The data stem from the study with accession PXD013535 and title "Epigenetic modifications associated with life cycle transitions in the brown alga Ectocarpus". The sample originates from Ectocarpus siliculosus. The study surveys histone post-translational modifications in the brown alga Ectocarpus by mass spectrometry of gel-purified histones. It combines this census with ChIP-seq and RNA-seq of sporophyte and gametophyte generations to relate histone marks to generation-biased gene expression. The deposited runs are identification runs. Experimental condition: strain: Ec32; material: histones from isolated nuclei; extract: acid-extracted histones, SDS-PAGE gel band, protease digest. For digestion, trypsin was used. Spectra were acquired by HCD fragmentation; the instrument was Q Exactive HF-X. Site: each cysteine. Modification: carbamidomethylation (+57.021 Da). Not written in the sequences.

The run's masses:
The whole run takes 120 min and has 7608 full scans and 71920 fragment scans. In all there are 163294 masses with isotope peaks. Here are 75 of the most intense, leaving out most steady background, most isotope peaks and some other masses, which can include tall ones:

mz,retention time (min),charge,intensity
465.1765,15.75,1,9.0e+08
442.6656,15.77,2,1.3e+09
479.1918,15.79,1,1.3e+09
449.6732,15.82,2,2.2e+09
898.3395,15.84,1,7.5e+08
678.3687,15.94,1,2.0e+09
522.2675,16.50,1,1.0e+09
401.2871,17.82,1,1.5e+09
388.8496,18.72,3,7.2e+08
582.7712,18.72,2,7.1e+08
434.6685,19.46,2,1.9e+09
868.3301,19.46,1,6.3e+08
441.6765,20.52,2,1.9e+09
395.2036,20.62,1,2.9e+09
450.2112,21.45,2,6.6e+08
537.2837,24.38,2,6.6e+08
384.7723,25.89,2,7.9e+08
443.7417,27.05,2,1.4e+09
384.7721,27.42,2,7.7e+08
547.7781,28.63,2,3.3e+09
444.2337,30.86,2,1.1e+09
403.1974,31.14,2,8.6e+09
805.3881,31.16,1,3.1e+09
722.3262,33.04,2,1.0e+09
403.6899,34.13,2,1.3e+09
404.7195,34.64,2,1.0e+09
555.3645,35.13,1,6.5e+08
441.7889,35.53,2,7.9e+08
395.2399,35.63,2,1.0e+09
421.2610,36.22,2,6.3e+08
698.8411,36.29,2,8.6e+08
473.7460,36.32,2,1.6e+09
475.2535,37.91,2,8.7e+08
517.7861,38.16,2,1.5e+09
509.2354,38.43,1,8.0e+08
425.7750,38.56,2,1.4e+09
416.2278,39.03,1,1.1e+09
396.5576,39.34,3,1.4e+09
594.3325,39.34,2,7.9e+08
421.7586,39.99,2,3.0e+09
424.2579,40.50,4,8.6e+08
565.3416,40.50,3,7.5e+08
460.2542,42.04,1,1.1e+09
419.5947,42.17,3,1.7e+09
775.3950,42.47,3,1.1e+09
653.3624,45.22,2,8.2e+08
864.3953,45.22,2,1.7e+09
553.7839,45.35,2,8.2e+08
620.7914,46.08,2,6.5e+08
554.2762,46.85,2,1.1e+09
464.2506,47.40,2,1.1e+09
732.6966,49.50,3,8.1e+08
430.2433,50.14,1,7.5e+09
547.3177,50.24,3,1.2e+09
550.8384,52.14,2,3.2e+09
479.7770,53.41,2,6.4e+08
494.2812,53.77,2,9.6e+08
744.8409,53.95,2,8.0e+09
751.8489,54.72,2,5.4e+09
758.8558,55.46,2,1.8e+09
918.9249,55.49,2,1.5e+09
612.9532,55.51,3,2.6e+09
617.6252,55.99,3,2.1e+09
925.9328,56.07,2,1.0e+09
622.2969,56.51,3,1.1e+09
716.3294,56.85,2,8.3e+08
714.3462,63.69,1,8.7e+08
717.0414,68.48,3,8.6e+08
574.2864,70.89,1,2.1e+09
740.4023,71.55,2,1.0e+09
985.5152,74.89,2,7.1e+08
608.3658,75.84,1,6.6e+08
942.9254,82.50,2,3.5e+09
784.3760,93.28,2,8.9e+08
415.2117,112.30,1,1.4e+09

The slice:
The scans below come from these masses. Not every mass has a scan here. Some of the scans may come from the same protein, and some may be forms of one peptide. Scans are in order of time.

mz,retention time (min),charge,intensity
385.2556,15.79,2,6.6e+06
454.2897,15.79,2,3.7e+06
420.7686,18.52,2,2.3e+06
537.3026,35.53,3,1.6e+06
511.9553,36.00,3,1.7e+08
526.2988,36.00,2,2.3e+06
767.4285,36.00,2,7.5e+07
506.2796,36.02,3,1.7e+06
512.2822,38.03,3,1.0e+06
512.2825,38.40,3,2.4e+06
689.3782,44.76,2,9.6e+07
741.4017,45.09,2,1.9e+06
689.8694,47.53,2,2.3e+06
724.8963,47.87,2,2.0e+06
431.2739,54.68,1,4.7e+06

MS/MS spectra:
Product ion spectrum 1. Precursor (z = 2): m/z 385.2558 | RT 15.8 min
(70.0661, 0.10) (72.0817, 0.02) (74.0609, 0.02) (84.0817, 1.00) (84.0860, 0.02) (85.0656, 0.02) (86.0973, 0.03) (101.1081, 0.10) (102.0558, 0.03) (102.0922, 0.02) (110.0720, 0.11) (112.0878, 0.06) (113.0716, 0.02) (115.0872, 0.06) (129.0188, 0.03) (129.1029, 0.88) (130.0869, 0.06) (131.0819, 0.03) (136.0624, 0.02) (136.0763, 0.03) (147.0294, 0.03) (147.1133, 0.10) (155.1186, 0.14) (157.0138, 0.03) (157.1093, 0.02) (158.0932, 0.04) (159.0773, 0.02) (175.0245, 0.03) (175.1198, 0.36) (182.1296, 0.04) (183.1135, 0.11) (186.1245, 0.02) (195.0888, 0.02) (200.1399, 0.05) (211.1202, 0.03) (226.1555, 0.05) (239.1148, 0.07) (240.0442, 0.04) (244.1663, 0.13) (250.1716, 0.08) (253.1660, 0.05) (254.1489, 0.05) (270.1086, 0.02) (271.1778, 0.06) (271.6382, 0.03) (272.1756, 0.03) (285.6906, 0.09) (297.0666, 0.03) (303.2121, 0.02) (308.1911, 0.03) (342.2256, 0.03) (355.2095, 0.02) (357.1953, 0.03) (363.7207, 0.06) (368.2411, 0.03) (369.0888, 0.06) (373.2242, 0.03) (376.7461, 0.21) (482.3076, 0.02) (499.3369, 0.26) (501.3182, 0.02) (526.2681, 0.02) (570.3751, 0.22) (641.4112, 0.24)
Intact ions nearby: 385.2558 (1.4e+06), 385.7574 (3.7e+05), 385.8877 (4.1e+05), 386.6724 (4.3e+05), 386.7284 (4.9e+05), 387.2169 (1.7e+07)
Matched peaks: 175.1198 (y1) | 303.2121 (y2) | 499.3369 (y4) | 250.1716 (y4++) | 570.3751 (y5) | 285.6906 (y5++) | 641.4112 (y6) | 200.1399 (b2) | 271.1778 (b3) | 157.1093 (y1-H2O) | 158.0932 (y1-NH3) | 482.3076 (y4-NH3) | 182.1296 (b2-H2O) | 183.1135 (b2-NH3) | 253.1660 (b3-H2O) | 254.1489 (b3-NH3) | 101.1081 (a1) | 376.7461 (prec-NH3++) | 70.0661 (P immonium) | 72.0817 (V immonium) | 84.0817 (K-NH3 immonium) | 112.0878 (R-NH3 immonium)
Putative peptide: KAAPVKR [very high, 98%]

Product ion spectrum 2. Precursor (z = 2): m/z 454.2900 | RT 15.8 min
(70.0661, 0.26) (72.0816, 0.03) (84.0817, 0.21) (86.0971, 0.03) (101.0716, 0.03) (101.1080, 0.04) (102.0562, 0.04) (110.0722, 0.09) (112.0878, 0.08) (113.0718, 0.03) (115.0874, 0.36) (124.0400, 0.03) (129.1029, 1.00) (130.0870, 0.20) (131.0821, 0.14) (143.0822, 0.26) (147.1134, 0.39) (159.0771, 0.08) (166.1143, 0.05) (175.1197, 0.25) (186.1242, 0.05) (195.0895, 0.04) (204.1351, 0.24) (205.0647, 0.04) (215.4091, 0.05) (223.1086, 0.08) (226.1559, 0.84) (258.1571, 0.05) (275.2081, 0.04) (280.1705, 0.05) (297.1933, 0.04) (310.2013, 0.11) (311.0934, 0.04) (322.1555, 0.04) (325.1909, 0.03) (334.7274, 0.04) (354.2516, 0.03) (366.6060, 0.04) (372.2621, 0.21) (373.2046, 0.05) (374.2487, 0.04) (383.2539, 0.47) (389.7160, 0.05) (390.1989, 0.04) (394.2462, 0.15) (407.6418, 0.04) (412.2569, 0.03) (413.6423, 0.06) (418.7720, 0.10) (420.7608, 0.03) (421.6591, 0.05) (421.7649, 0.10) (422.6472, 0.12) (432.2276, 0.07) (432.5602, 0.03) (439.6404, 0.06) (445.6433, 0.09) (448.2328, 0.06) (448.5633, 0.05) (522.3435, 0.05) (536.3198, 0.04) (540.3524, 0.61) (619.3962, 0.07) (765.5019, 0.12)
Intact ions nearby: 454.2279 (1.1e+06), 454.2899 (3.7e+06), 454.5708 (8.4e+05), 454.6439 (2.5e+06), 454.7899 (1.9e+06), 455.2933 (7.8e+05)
Matched peaks: 147.1134 (y1) | 275.2081 (y2) | 372.2621 (y3) | 540.3524 (y5) | 334.7274 (y6++) | 765.5019 (y7) | 383.2539 (y7++) | 418.7720 (y8++) | 143.0822 (b2) | 536.3198 (b6) | 129.1029 (y1-H2O) | 130.0870 (y1-NH3) | 354.2516 (y3-H2O) | 115.0874 (a2) | 297.1933 (int APK) | 394.2462 (int APKP) | 619.3962 (int PKPAPK) | 70.0661 (P immonium) | 84.0817 (K-NH3 immonium) | 101.1080 (K immonium)
Putative peptide: AAPKPAPKK [very high, 99%]

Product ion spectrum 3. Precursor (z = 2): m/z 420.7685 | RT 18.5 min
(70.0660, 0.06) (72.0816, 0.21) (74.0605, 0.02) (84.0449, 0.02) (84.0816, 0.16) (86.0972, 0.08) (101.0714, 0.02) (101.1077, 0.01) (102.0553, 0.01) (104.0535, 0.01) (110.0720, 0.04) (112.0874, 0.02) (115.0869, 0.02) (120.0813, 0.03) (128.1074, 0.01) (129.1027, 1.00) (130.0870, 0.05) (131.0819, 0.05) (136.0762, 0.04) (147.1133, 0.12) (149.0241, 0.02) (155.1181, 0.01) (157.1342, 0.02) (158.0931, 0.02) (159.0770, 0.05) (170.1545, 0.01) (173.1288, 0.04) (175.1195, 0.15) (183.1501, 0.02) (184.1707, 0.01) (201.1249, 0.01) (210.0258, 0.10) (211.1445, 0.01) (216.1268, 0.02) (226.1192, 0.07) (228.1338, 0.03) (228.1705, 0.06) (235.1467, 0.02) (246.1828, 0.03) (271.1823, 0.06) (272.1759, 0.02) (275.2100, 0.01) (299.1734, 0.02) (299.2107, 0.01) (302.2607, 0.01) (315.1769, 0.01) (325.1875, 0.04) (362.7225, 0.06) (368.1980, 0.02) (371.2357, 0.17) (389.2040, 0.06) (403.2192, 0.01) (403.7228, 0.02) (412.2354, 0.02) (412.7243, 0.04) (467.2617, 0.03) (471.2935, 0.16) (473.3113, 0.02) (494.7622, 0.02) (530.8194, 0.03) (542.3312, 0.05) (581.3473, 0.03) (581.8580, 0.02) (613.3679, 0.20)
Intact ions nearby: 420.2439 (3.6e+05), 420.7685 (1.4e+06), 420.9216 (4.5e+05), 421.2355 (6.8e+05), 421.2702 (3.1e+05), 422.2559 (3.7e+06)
Matched peaks: 147.1133 (y1) | 246.1828 (y2) | 471.2935 (y4) | 542.3312 (y5) | 613.3679 (y6) | 371.2357 (y7++) | 228.1705 (b2) | 299.2107 (b3) | 129.1027 (y1-H2O) | 130.0870 (y1-NH3) | 362.7225 (y7-NH3++) | 211.1445 (b2-NH3) | 325.1875 (int PQV) | 70.0660 (P immonium) | 72.0816 (V immonium) | 84.0449 (Q-NH3 immonium) | 84.0816 (K-NH3 immonium) | 101.0714 (Q immonium) | 101.1077 (K immonium)
Putative peptide: VKAAPQVK [high, 95%]

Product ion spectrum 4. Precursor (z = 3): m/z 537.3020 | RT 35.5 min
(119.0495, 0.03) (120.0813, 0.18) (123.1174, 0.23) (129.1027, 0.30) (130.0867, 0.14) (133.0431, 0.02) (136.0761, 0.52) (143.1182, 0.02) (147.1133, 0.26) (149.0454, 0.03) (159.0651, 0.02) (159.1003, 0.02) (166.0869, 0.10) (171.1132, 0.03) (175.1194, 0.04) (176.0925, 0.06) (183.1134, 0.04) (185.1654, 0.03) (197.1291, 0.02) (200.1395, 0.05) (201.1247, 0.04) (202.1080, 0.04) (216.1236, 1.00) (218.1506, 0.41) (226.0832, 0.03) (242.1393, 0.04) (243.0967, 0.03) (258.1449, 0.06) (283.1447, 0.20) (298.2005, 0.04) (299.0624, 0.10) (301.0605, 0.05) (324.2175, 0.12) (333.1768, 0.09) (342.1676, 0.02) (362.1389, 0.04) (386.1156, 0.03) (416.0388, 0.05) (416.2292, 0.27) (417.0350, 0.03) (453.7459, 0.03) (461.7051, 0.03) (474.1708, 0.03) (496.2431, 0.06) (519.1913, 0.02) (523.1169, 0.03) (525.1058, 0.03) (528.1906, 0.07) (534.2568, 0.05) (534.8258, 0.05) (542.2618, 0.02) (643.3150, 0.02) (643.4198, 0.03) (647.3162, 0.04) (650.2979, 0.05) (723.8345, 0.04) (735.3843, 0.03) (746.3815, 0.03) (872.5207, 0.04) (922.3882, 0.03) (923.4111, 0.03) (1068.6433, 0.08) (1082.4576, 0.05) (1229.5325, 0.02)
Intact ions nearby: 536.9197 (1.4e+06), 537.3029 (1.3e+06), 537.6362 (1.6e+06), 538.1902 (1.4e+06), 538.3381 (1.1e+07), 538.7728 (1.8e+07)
Matched peaks: 147.1133 (y1) | 643.4198 (y6) | 872.5207 (y9) | 1068.6433 (y11) | 534.8258 (y11++) | 171.1132 (b2) | 542.2618 (b7) | 129.1027 (y1-H2O) | 130.0867 (y1-NH3) | 143.1182 (a2) | 200.1395 (a3)
Putative peptide: LGGGDAAPVAASPVKATK [high, 90%]

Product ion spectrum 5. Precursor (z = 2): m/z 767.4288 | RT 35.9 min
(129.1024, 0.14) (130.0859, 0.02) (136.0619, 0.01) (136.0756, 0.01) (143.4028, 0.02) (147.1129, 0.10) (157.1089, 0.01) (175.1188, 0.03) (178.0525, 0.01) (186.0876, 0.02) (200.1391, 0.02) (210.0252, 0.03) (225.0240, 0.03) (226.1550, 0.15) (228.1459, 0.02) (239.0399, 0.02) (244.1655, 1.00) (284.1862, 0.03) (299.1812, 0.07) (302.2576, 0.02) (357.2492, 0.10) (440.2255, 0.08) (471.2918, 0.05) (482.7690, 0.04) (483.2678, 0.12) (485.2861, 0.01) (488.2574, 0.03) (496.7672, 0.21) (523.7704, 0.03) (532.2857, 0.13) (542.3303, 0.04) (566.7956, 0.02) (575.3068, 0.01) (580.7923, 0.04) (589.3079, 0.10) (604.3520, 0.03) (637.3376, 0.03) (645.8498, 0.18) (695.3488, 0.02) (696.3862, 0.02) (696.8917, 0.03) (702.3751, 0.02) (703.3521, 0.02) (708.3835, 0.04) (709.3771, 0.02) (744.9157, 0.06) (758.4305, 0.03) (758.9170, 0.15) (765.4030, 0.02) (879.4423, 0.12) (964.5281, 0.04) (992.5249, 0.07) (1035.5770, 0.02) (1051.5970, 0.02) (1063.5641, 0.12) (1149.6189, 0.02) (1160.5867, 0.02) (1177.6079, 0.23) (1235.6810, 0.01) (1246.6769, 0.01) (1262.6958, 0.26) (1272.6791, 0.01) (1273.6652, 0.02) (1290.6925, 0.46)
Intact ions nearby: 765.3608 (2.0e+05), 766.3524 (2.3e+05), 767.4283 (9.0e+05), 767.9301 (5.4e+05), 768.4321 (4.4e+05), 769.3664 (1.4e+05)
Matched peaks: 147.1129 (y1) | 244.1655 (y2) | 357.2492 (y3) | 471.2918 (y4) | 542.3303 (y5) | 1051.5970 (y10) | 1235.6810 (y12) | 228.1459 (b2) | 299.1812 (b3) | 483.2678 (b5) | 708.3835 (b7) | 765.4030 (b8) | 879.4423 (b9) | 440.2255 (b9++) | 992.5249 (b10) | 496.7672 (b10++) | 1063.5641 (b11) | 532.2857 (b11++) | 1177.6079 (b12) | 589.3079 (b12++) | 1290.6925 (b13) | 645.8498 (b13++) | 129.1024 (y1-H2O) | 130.0859 (y1-NH3) | 226.1550 (y2-H2O) | 488.2574 (b10-NH3++) | 523.7704 (b11-NH3++) | 1160.5867 (b12-NH3) | 580.7923 (b12-NH3++) | 1272.6791 (b13-H2O) | 1273.6652 (b13-NH3) | 637.3376 (b13-NH3++) | 964.5281 (a10) | 1035.5770 (a11) | 1149.6189 (a12) | 1262.6958 (a13) | 758.4305 (prec-H2O++) | 758.9170 (prec-NH3++) | 186.0876 (int QG)
Putative peptide: RAAPSPQGNIANLPK [very high, 99%]

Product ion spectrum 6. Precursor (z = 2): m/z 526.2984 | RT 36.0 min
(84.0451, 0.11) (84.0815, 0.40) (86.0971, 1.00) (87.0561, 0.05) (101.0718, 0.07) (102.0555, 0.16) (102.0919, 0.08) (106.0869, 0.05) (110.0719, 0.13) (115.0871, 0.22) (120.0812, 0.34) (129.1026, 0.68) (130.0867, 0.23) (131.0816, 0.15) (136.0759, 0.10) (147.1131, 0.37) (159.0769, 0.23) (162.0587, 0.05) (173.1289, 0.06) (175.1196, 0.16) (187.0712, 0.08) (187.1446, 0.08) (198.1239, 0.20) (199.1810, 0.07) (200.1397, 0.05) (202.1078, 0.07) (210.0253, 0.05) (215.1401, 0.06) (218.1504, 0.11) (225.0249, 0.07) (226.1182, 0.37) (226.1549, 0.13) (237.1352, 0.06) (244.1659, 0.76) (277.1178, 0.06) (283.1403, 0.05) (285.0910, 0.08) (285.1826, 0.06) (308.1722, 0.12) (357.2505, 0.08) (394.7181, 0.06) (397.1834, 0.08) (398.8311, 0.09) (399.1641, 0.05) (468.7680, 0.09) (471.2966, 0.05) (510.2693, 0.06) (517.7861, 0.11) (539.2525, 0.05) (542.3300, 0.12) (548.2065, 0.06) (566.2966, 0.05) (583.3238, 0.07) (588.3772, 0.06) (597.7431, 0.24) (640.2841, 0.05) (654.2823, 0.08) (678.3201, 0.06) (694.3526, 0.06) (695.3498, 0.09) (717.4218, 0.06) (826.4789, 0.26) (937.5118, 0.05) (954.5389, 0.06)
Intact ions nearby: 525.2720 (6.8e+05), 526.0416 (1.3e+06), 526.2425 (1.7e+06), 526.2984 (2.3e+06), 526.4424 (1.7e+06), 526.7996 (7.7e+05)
Against scan 5, the neutral mass is about 482.26 Da lighter. The two peak together, so the shorter may have broken off the longer in the ion source. Shared peaks include scan 5's y1, y2, y3, y4 and y5. Shifted by that mass: that scan's b7 to 226.1182 (b2 here), b8 to 283.1403 (b3 here), b9 to 397.1834 (b4 here), b10 to 510.2693 (b5 here), b12 to 695.3498 (b7 here).
Matched peaks: 147.1131 (y1) | 244.1659 (y2) | 357.2505 (y3) | 471.2966 (y4) | 542.3300 (y5) | 826.4789 (y8) | 954.5389 (y9) | 226.1182 (b2) | 283.1403 (b3) | 397.1834 (b4) | 510.2693 (b5) | 695.3498 (b7) | 129.1026 (y1-H2O) | 130.0867 (y1-NH3) | 226.1549 (y2-H2O) | 937.5118 (y9-NH3) | 678.3201 (b7-NH3) | 198.1239 (a2) | 517.7861 (prec-NH3++) | 84.0451 (Q-NH3 immonium) | 84.0815 (K-NH3 immonium) | 86.0971 (L/I immonium) | 87.0561 (N immonium) | 101.0718 (Q immonium)
Putative peptide: PQGNIANLPK [very high, 99%]

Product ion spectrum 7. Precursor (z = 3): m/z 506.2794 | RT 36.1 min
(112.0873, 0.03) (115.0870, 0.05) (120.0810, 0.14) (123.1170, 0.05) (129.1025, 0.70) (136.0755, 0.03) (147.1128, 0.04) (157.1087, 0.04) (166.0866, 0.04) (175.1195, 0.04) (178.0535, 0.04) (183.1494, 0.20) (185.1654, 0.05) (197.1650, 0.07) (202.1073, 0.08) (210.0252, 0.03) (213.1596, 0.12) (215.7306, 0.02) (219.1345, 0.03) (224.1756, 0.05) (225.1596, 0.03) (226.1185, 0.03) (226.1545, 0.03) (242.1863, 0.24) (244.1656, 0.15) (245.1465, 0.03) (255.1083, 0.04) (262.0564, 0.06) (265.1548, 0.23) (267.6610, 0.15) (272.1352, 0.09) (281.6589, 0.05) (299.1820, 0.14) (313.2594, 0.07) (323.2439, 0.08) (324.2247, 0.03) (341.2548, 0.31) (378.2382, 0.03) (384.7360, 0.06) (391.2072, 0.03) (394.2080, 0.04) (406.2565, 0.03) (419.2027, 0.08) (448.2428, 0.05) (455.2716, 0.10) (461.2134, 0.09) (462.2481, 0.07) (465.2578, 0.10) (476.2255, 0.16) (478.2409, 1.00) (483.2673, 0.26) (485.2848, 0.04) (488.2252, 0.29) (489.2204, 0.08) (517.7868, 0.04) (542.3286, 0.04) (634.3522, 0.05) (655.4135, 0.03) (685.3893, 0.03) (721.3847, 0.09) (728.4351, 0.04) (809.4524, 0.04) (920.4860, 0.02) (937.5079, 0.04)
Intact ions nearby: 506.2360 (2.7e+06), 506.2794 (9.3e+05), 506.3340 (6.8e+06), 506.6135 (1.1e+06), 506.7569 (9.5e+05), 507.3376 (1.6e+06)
Matched peaks: 147.1128 (y1) | 244.1656 (y2) | 542.3286 (y5) | 655.4135 (y6) | 809.4524 (y8) | 937.5079 (y9) | 517.7868 (y10++) | 299.1820 (b3) | 483.2673 (b5) | 129.1025 (y1-H2O) | 226.1545 (y2-H2O) | 920.4860 (y9-NH3) | 465.2578 (b5-H2O) | 281.6589 (b6-H2O++) | 455.2716 (a5) | 112.0873 (R-NH3 immonium)
Putative peptide: RAAPSPQGN[Ammonia-loss]IANLPK [very low, 35%]

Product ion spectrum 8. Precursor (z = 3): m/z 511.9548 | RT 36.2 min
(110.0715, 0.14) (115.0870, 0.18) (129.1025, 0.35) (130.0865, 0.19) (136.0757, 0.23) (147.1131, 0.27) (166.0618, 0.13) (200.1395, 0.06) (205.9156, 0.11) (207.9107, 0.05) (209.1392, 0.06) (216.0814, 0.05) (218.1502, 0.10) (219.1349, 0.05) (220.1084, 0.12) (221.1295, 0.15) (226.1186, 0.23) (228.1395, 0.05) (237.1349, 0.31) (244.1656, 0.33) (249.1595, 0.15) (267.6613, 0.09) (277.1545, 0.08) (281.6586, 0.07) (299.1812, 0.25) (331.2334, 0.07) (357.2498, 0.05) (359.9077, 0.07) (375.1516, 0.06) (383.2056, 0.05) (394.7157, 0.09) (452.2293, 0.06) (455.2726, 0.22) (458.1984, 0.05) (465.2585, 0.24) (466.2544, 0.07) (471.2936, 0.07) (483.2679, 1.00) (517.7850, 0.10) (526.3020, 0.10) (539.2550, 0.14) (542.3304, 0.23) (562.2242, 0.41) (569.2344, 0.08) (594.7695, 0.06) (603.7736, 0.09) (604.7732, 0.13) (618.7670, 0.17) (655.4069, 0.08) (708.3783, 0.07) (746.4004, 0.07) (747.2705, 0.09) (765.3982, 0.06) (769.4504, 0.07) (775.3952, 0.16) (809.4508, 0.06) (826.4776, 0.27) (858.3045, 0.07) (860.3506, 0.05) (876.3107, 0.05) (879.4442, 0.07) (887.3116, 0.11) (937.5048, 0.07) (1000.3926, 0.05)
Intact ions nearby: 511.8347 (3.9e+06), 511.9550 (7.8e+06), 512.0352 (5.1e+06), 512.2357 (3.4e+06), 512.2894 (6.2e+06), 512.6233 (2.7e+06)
Same neutral mass as scan 5, at another charge and at about the same time. Recurring here: scan 5's b7, b8, b9, y1, y2, y3, y4 and y5.
Matched peaks: 147.1131 (y1) | 244.1656 (y2) | 357.2498 (y3) | 471.2936 (y4) | 542.3304 (y5) | 655.4069 (y6) | 769.4504 (y7) | 826.4776 (y8) | 526.3020 (y10++) | 299.1812 (b3) | 483.2679 (b5) | 708.3783 (b7) | 765.3982 (b8) | 383.2056 (b8++) | 879.4442 (b9) | 129.1025 (y1-H2O) | 130.0865 (y1-NH3) | 809.4508 (y8-NH3) | 937.5048 (y9-NH3) | 517.7850 (y10-NH3++) | 465.2585 (b5-H2O) | 281.6586 (b6-H2O++) | 455.2726 (a5) | 226.1186 (int PQ)
Putative peptide: RAAPSPQGNIANLPK [very high, 99%]

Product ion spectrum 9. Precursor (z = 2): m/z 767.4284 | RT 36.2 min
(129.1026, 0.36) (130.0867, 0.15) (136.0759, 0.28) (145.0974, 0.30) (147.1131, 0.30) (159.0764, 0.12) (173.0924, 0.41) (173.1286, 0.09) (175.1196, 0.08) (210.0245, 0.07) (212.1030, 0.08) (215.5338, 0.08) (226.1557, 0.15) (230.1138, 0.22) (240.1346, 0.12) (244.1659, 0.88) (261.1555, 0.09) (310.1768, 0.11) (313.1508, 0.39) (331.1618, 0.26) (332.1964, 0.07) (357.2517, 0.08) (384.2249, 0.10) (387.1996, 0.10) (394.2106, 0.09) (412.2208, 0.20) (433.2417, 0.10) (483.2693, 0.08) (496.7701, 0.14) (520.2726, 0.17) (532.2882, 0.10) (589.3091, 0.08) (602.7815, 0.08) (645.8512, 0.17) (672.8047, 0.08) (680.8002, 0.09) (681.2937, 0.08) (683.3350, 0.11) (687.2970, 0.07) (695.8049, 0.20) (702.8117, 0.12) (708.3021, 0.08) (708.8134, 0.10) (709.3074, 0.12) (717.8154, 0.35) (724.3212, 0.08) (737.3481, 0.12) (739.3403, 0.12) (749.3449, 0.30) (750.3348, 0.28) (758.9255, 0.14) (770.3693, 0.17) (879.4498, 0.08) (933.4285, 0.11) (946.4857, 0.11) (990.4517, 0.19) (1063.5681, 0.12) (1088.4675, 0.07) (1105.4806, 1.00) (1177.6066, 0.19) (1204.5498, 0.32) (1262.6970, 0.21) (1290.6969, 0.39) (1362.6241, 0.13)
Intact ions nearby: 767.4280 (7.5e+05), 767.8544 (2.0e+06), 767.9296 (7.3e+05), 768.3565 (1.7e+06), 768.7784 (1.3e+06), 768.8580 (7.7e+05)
The same neutral mass as scan 8, in a different charge state and at about the same time. Recurring here: scan 8's b5, b9, y1, y2 and y3.
Matched peaks: 147.1131 (y1) | 244.1659 (y2) | 357.2517 (y3) | 483.2693 (b5) | 879.4498 (b9) | 496.7701 (b10++) | 1063.5681 (b11) | 532.2882 (b11++) | 1177.6066 (b12) | 589.3091 (b12++) | 1290.6969 (b13) | 645.8512 (b13++) | 129.1026 (y1-H2O) | 130.0867 (y1-NH3) | 226.1557 (y2-H2O) | 1262.6970 (a13) | 758.9255 (prec-NH3++) | 240.1346 (int AAP) | 313.1508 (int SPQ)
Putative peptide: RAAPSPQGNIANLPK [very high, 99%]
Probable co-eluting peptide: TAGTVDGYSYSTANK, charge 2, m/z 767.85; its peaks: 173.0924 (b2) | 230.1138 (b3) | 261.1555 (y2) | 331.1618 (b4) | 332.1964 (y3) | 433.2417 (y4) | 520.2726 (y5) | 683.3350 (y6) | 770.3693 (y7) | 933.4285 (y8) | 990.4517 (y9) | 1105.4806 (y10) | 1204.5498 (y11) | 1362.6241 (y13)

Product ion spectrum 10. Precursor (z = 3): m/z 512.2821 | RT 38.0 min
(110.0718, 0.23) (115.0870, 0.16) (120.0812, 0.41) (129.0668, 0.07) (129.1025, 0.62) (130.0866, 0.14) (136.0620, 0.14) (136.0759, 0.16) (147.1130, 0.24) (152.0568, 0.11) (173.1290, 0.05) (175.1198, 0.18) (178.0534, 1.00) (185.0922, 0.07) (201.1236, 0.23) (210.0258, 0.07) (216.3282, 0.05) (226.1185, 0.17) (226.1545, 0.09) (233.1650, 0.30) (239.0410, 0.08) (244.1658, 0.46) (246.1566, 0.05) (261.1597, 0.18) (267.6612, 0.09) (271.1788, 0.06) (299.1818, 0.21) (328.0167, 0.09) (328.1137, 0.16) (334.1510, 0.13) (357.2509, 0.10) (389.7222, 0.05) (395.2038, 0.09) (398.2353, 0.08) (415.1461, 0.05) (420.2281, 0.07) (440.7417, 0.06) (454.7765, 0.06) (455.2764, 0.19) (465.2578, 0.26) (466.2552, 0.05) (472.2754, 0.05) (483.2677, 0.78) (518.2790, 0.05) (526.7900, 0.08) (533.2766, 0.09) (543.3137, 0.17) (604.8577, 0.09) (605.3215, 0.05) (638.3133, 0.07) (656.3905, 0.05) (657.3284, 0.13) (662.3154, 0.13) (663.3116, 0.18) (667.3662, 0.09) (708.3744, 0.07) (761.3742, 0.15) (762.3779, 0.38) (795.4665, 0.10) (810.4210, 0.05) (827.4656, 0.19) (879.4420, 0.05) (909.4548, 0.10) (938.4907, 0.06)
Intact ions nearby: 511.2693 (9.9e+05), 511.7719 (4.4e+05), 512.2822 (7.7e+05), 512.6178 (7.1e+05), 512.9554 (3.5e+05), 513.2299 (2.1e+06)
Against scan 5, this peptide measures about 0.98 Da heavier. Recurring here: that scan's b3, b5, b7, b9, y1, y2 and y3. Shifted by that mass: scan 5's y4 to 472.2754, y5 to 543.3137.
Matched peaks: 147.1130 (y1) | 244.1658 (y2) | 357.2509 (y3) | 472.2754 (y4) | 543.3137 (y5) | 656.3905 (y6) | 827.4656 (y8) | 526.7900 (y10++) | 299.1818 (b3) | 483.2677 (b5) | 708.3744 (b7) | 879.4420 (b9) | 129.1025 (y1-H2O) | 130.0866 (y1-NH3) | 226.1545 (y2-H2O) | 938.4907 (y9-NH3) | 518.2790 (y10-NH3++) | 465.2578 (b5-H2O)
Putative peptide: RAAPSPQGNIAN[Deamidated]LPK [very high, 99%]

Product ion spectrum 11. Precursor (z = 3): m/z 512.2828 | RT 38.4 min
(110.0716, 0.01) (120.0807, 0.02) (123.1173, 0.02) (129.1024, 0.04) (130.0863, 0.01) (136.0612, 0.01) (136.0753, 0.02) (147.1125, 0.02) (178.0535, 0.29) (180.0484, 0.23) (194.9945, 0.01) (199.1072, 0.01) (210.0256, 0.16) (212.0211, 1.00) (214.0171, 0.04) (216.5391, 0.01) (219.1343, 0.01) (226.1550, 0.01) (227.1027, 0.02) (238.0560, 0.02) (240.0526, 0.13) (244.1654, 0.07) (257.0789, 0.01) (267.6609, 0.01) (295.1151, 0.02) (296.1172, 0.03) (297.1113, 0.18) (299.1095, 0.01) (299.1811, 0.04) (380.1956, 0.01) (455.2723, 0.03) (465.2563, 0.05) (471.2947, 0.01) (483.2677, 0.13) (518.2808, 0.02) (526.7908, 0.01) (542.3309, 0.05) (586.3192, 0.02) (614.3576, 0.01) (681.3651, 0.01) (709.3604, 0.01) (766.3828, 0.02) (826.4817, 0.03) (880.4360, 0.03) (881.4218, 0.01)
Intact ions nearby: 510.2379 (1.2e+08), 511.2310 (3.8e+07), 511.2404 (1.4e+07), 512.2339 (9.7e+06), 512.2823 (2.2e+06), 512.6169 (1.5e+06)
The same precursor as scan 10 and at about the same time. A modification may sit on another residue here, which would move the fragments between the two sites. Recurring here: that scan's b3, b5, y1, y2 and y10++.
Matched peaks: 147.1125 (y1) | 244.1654 (y2) | 471.2947 (y4) | 542.3309 (y5) | 826.4817 (y8) | 526.7908 (y10++) | 299.1811 (b3) | 483.2677 (b5) | 709.3604 (b7) | 766.3828 (b8) | 880.4360 (b9) | 129.1024 (y1-H2O) | 130.0863 (y1-NH3) | 226.1550 (y2-H2O) | 518.2808 (y10-NH3++) | 681.3651 (y14-NH3++) | 465.2563 (b5-H2O) | 455.2723 (a5)
Putative peptide: RAAPSPQ[Deamidated]GNIANLPK [high, 95%]

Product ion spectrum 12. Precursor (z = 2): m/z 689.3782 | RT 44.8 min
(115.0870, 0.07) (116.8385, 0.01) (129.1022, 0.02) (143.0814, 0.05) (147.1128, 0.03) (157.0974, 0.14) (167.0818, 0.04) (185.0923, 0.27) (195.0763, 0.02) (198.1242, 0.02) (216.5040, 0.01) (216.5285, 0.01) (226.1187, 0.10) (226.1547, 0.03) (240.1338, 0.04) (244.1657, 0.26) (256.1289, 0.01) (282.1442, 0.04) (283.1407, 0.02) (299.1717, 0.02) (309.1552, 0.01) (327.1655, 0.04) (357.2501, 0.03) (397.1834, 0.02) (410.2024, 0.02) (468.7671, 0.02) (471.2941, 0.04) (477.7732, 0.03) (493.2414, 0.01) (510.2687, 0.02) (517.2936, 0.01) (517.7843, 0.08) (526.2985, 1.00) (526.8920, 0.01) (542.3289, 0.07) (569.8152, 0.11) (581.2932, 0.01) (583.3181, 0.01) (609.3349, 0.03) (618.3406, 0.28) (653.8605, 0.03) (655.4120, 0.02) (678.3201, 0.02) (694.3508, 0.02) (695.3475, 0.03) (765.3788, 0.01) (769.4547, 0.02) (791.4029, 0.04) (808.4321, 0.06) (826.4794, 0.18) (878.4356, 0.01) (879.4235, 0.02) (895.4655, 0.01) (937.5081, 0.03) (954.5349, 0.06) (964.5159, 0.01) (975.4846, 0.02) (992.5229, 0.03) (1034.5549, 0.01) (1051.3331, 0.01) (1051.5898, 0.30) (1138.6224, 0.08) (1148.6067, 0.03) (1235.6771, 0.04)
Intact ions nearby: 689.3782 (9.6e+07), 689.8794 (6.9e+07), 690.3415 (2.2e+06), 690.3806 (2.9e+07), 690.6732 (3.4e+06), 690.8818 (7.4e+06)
Relative to scan 9, this peptide measures about 156.10 Da lighter. Shared peaks include that scan's y1, y2 and y3. Shifted by that mass: scan 9's b5 to 327.1655 (b4 here).
Matched peaks: 147.1128 (y1) | 244.1657 (y2) | 357.2501 (y3) | 471.2941 (y4) | 542.3289 (y5) | 655.4120 (y6) | 769.4547 (y7) | 826.4794 (y8) | 954.5349 (y9) | 477.7732 (y9++) | 1051.5898 (y10) | 526.2985 (y10++) | 1138.6224 (y11) | 569.8152 (y11++) | 1235.6771 (y12) | 618.3406 (y12++) | 653.8605 (y13++) | 143.0814 (b2) | 240.1338 (b3) | 327.1655 (b4) | 129.1022 (y1-H2O) | 226.1547 (y2-H2O) | 937.5081 (y9-NH3) | 1034.5549 (y10-NH3) | 517.7843 (y10-NH3++) | 609.3349 (y12-H2O++) | 309.1552 (b4-H2O) | 115.0870 (a2) | 299.1717 (a4) | 157.0974 (int PS-CO) | 167.0818 (int PS-H2O) | 185.0923 (int PS) | 198.1242 (int PQ-CO) | 226.1187 (int PQ) | 256.1289 (int APS) | 282.1442 (int PSP) | 283.1407 (int PQG) | 397.1834 (int PQGN) | 410.2024 (int PSPQ) | 510.2687 (int PQGNI)
Putative peptide: AAPSPQGNIANLPK [very high, 99%]

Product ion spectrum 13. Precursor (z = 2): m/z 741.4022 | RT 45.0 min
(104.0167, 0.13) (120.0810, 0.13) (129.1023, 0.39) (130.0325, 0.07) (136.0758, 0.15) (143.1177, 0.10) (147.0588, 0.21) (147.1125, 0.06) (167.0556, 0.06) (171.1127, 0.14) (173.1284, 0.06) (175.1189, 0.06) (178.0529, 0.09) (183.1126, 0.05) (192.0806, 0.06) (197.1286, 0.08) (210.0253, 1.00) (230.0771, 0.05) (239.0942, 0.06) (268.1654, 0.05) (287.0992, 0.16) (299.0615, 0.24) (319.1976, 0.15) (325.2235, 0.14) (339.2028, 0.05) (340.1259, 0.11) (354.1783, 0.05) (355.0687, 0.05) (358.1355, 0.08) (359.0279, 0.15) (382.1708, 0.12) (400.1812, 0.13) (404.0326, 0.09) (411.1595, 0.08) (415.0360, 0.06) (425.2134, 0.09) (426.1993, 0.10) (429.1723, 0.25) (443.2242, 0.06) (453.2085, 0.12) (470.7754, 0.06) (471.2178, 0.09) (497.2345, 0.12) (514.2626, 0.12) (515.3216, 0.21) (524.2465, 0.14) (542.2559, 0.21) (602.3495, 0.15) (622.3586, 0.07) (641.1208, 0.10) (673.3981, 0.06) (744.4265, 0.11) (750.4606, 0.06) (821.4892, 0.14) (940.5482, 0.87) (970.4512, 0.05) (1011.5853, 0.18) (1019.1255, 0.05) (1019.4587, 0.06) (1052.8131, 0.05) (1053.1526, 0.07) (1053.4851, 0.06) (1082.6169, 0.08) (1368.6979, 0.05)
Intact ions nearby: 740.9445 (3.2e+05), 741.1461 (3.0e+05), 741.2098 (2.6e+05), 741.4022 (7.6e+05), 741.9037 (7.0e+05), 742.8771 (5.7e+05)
Relative to scan 4, the neutral mass is about 128.09 Da lighter. Recurring here: scan 4's b2 and b7. Moved by the same mass, divided by the ion's charge: that scan's y6 to 515.3216 (y5 here), y9 to 744.4265 (y8 here), y11 to 940.5482 (y10 here), y11++ to 470.7754 (y10++ here).
Matched peaks: 319.1976 (y3) | 515.3216 (y5) | 602.3495 (y6) | 673.3981 (y7) | 744.4265 (y8) | 940.5482 (y10) | 470.7754 (y10++) | 1011.5853 (y11) | 1082.6169 (y12) | 1368.6979 (y16) | 171.1127 (b2) | 400.1812 (b5) | 471.2178 (b6) | 542.2559 (b7) | 382.1708 (b5-H2O) | 453.2085 (b6-H2O) | 524.2465 (b7-H2O) | 143.1177 (a2) | 443.2242 (a6) | 514.2626 (a7) | 230.0771 (int GGD) | 268.1654 (int APV) | 287.0992 (int GGGD) | 325.2235 (int PVK) | 339.2028 (int AAPV)
Putative peptide: LGGGDAAPVAASPVKAT [very high, 99%]

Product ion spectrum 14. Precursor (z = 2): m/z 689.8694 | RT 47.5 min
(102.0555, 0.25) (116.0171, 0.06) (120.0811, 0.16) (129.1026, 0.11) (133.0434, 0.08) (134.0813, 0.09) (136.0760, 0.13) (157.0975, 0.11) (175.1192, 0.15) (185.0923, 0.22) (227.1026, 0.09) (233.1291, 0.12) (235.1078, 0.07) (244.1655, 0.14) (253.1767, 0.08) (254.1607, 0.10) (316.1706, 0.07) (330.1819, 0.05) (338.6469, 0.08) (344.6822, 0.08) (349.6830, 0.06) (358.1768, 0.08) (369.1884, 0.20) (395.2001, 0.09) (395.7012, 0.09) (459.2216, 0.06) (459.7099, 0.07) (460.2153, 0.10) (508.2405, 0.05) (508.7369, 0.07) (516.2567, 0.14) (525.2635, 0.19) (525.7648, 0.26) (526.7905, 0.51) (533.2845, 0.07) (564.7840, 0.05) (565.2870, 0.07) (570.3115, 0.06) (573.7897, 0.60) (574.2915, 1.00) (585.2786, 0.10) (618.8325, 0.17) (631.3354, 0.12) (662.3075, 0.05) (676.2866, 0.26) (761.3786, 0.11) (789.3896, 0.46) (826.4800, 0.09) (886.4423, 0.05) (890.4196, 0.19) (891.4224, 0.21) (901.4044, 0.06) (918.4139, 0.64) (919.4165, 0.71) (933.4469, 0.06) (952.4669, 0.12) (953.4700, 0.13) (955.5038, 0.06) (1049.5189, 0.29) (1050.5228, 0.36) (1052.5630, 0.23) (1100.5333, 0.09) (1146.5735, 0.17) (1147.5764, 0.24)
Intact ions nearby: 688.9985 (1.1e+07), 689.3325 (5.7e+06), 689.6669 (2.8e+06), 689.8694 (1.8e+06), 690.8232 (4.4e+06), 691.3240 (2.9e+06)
Relative to scan 12, the neutral mass is about 0.98 Da heavier. Shared peaks include scan 12's y2 and y8. Shifted by that mass, divided by the ion's charge: scan 12's y9 to 955.5038, y10 to 1052.5630, y10++ to 526.7905, y11++ to 570.3115, y12++ to 618.8325.
Matched peaks: 244.1655 (y2) | 826.4800 (y8) | 955.5038 (y9) | 1052.5630 (y10) | 526.7905 (y10++) | 570.3115 (y11++) | 618.8325 (y12++) | 129.1026 (y1-H2O) | 891.4224 (b10-NH3)
Putative peptide: AAPSPQ[Deamidated]GNIANLPK [moderate, 70%]

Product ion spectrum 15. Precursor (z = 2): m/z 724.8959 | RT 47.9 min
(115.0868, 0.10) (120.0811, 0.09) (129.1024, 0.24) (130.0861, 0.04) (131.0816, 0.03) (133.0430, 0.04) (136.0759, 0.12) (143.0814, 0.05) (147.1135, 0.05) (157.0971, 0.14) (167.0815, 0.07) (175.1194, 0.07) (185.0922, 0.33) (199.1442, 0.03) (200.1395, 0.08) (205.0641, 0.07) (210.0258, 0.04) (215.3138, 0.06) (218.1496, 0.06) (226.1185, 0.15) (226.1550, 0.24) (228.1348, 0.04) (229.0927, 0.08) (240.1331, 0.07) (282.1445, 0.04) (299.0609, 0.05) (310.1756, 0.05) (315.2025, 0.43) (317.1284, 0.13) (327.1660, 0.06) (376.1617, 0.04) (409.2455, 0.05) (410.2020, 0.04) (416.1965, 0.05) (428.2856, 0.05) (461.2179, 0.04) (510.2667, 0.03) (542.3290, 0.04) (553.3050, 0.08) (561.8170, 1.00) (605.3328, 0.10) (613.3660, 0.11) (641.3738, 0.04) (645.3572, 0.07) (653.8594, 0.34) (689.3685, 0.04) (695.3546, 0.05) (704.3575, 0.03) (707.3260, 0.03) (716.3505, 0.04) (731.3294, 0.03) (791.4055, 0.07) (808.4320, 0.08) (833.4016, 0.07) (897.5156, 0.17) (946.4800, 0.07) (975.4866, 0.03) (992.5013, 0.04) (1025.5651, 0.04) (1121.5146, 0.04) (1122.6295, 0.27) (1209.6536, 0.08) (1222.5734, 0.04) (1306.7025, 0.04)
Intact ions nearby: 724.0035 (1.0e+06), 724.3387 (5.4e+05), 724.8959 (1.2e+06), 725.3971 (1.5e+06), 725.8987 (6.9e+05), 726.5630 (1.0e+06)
Compared with scan 12, this peptide measures about 71.04 Da heavier. Shared peaks include that scan's b2, b3 and b4. Moved by the same mass: scan 12's y1 to 218.1496 (y2 here), y2 to 315.2025 (y3 here), y3 to 428.2856 (y4 here), y4 to 542.3290 (y5 here), y5 to 613.3660 (y6 here).
Matched peaks: 218.1496 (y2) | 315.2025 (y3) | 428.2856 (y4) | 542.3290 (y5) | 613.3660 (y6) | 897.5156 (y9) | 1025.5651 (y10) | 1122.6295 (y11) | 561.8170 (y11++) | 1209.6536 (y12) | 605.3328 (y12++) | 1306.7025 (y13) | 653.8594 (y13++) | 143.0814 (b2) | 240.1331 (b3) | 327.1660 (b4) | 200.1395 (y2-H2O) | 553.3050 (y11-NH3++) | 115.0868 (a2) | 157.0971 (int PS-CO) | 167.0815 (int PS-H2O) | 185.0922 (int PS) | 226.1185 (int PQ) | 226.1550 (int PK) | 228.1348 (int NI) | 282.1445 (int PSP) | 410.2020 (int PSPQ) | 510.2667 (int PQGNI)
Putative peptide: AAPSPQGNIANLPKA [very high, 99%]

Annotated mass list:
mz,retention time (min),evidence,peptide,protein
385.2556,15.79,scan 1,KAAPVKR,Uncharacterized protein (D8LDI8)
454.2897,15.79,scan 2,AAPKPAPKK,Uncharacterized protein (D8LDI8)
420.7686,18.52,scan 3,VKAAPQVK,Uncharacterized protein (D8LDI8)
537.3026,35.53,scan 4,LGGGDAAPVAASPVKATK,Uncharacterized protein (D8LDI8)
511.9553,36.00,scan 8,RAAPSPQGNIANLPK,Uncharacterized protein (D8LDI8)
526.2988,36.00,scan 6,PQGNIANLPK,Uncharacterized protein (D8LDI8)
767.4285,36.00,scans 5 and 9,RAAPSPQGNIANLPK,Uncharacterized protein (D8LDI8)
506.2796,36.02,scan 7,RAAPSPQGN[Ammonia-loss]IANLPK (only a guess),"Uncharacterized protein (D8LDI8), if the peptide is right"
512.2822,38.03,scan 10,RAAPSPQGNIAN[Deamidated]LPK,Uncharacterized protein (D8LDI8)
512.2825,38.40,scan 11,RAAPSPQ[Deamidated]GNIANLPK,Uncharacterized protein (D8LDI8)
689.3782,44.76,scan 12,AAPSPQGNIANLPK,Uncharacterized protein (D8LDI8)
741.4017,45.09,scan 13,LGGGDAAPVAASPVKAT,Uncharacterized protein (D8LDI8)
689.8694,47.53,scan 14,AAPSPQ[Deamidated]GNIANLPK (uncertain),"Uncharacterized protein (D8LDI8), if the peptide is right"
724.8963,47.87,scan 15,AAPSPQGNIANLPKA,Uncharacterized protein (D8LDI8)
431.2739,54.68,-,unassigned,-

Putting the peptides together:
- Scans 1, 2, 3, 4, 5, 6, 8, 9, 10, 11, 12, 13 and 15: 9 peptides of Uncharacterized protein (Esi_0012_0107, D8LDI8). These scans cover residues 181-198, 246-253 and 266-295 of its 296 residues. Scans 7 and 14 may belong here too.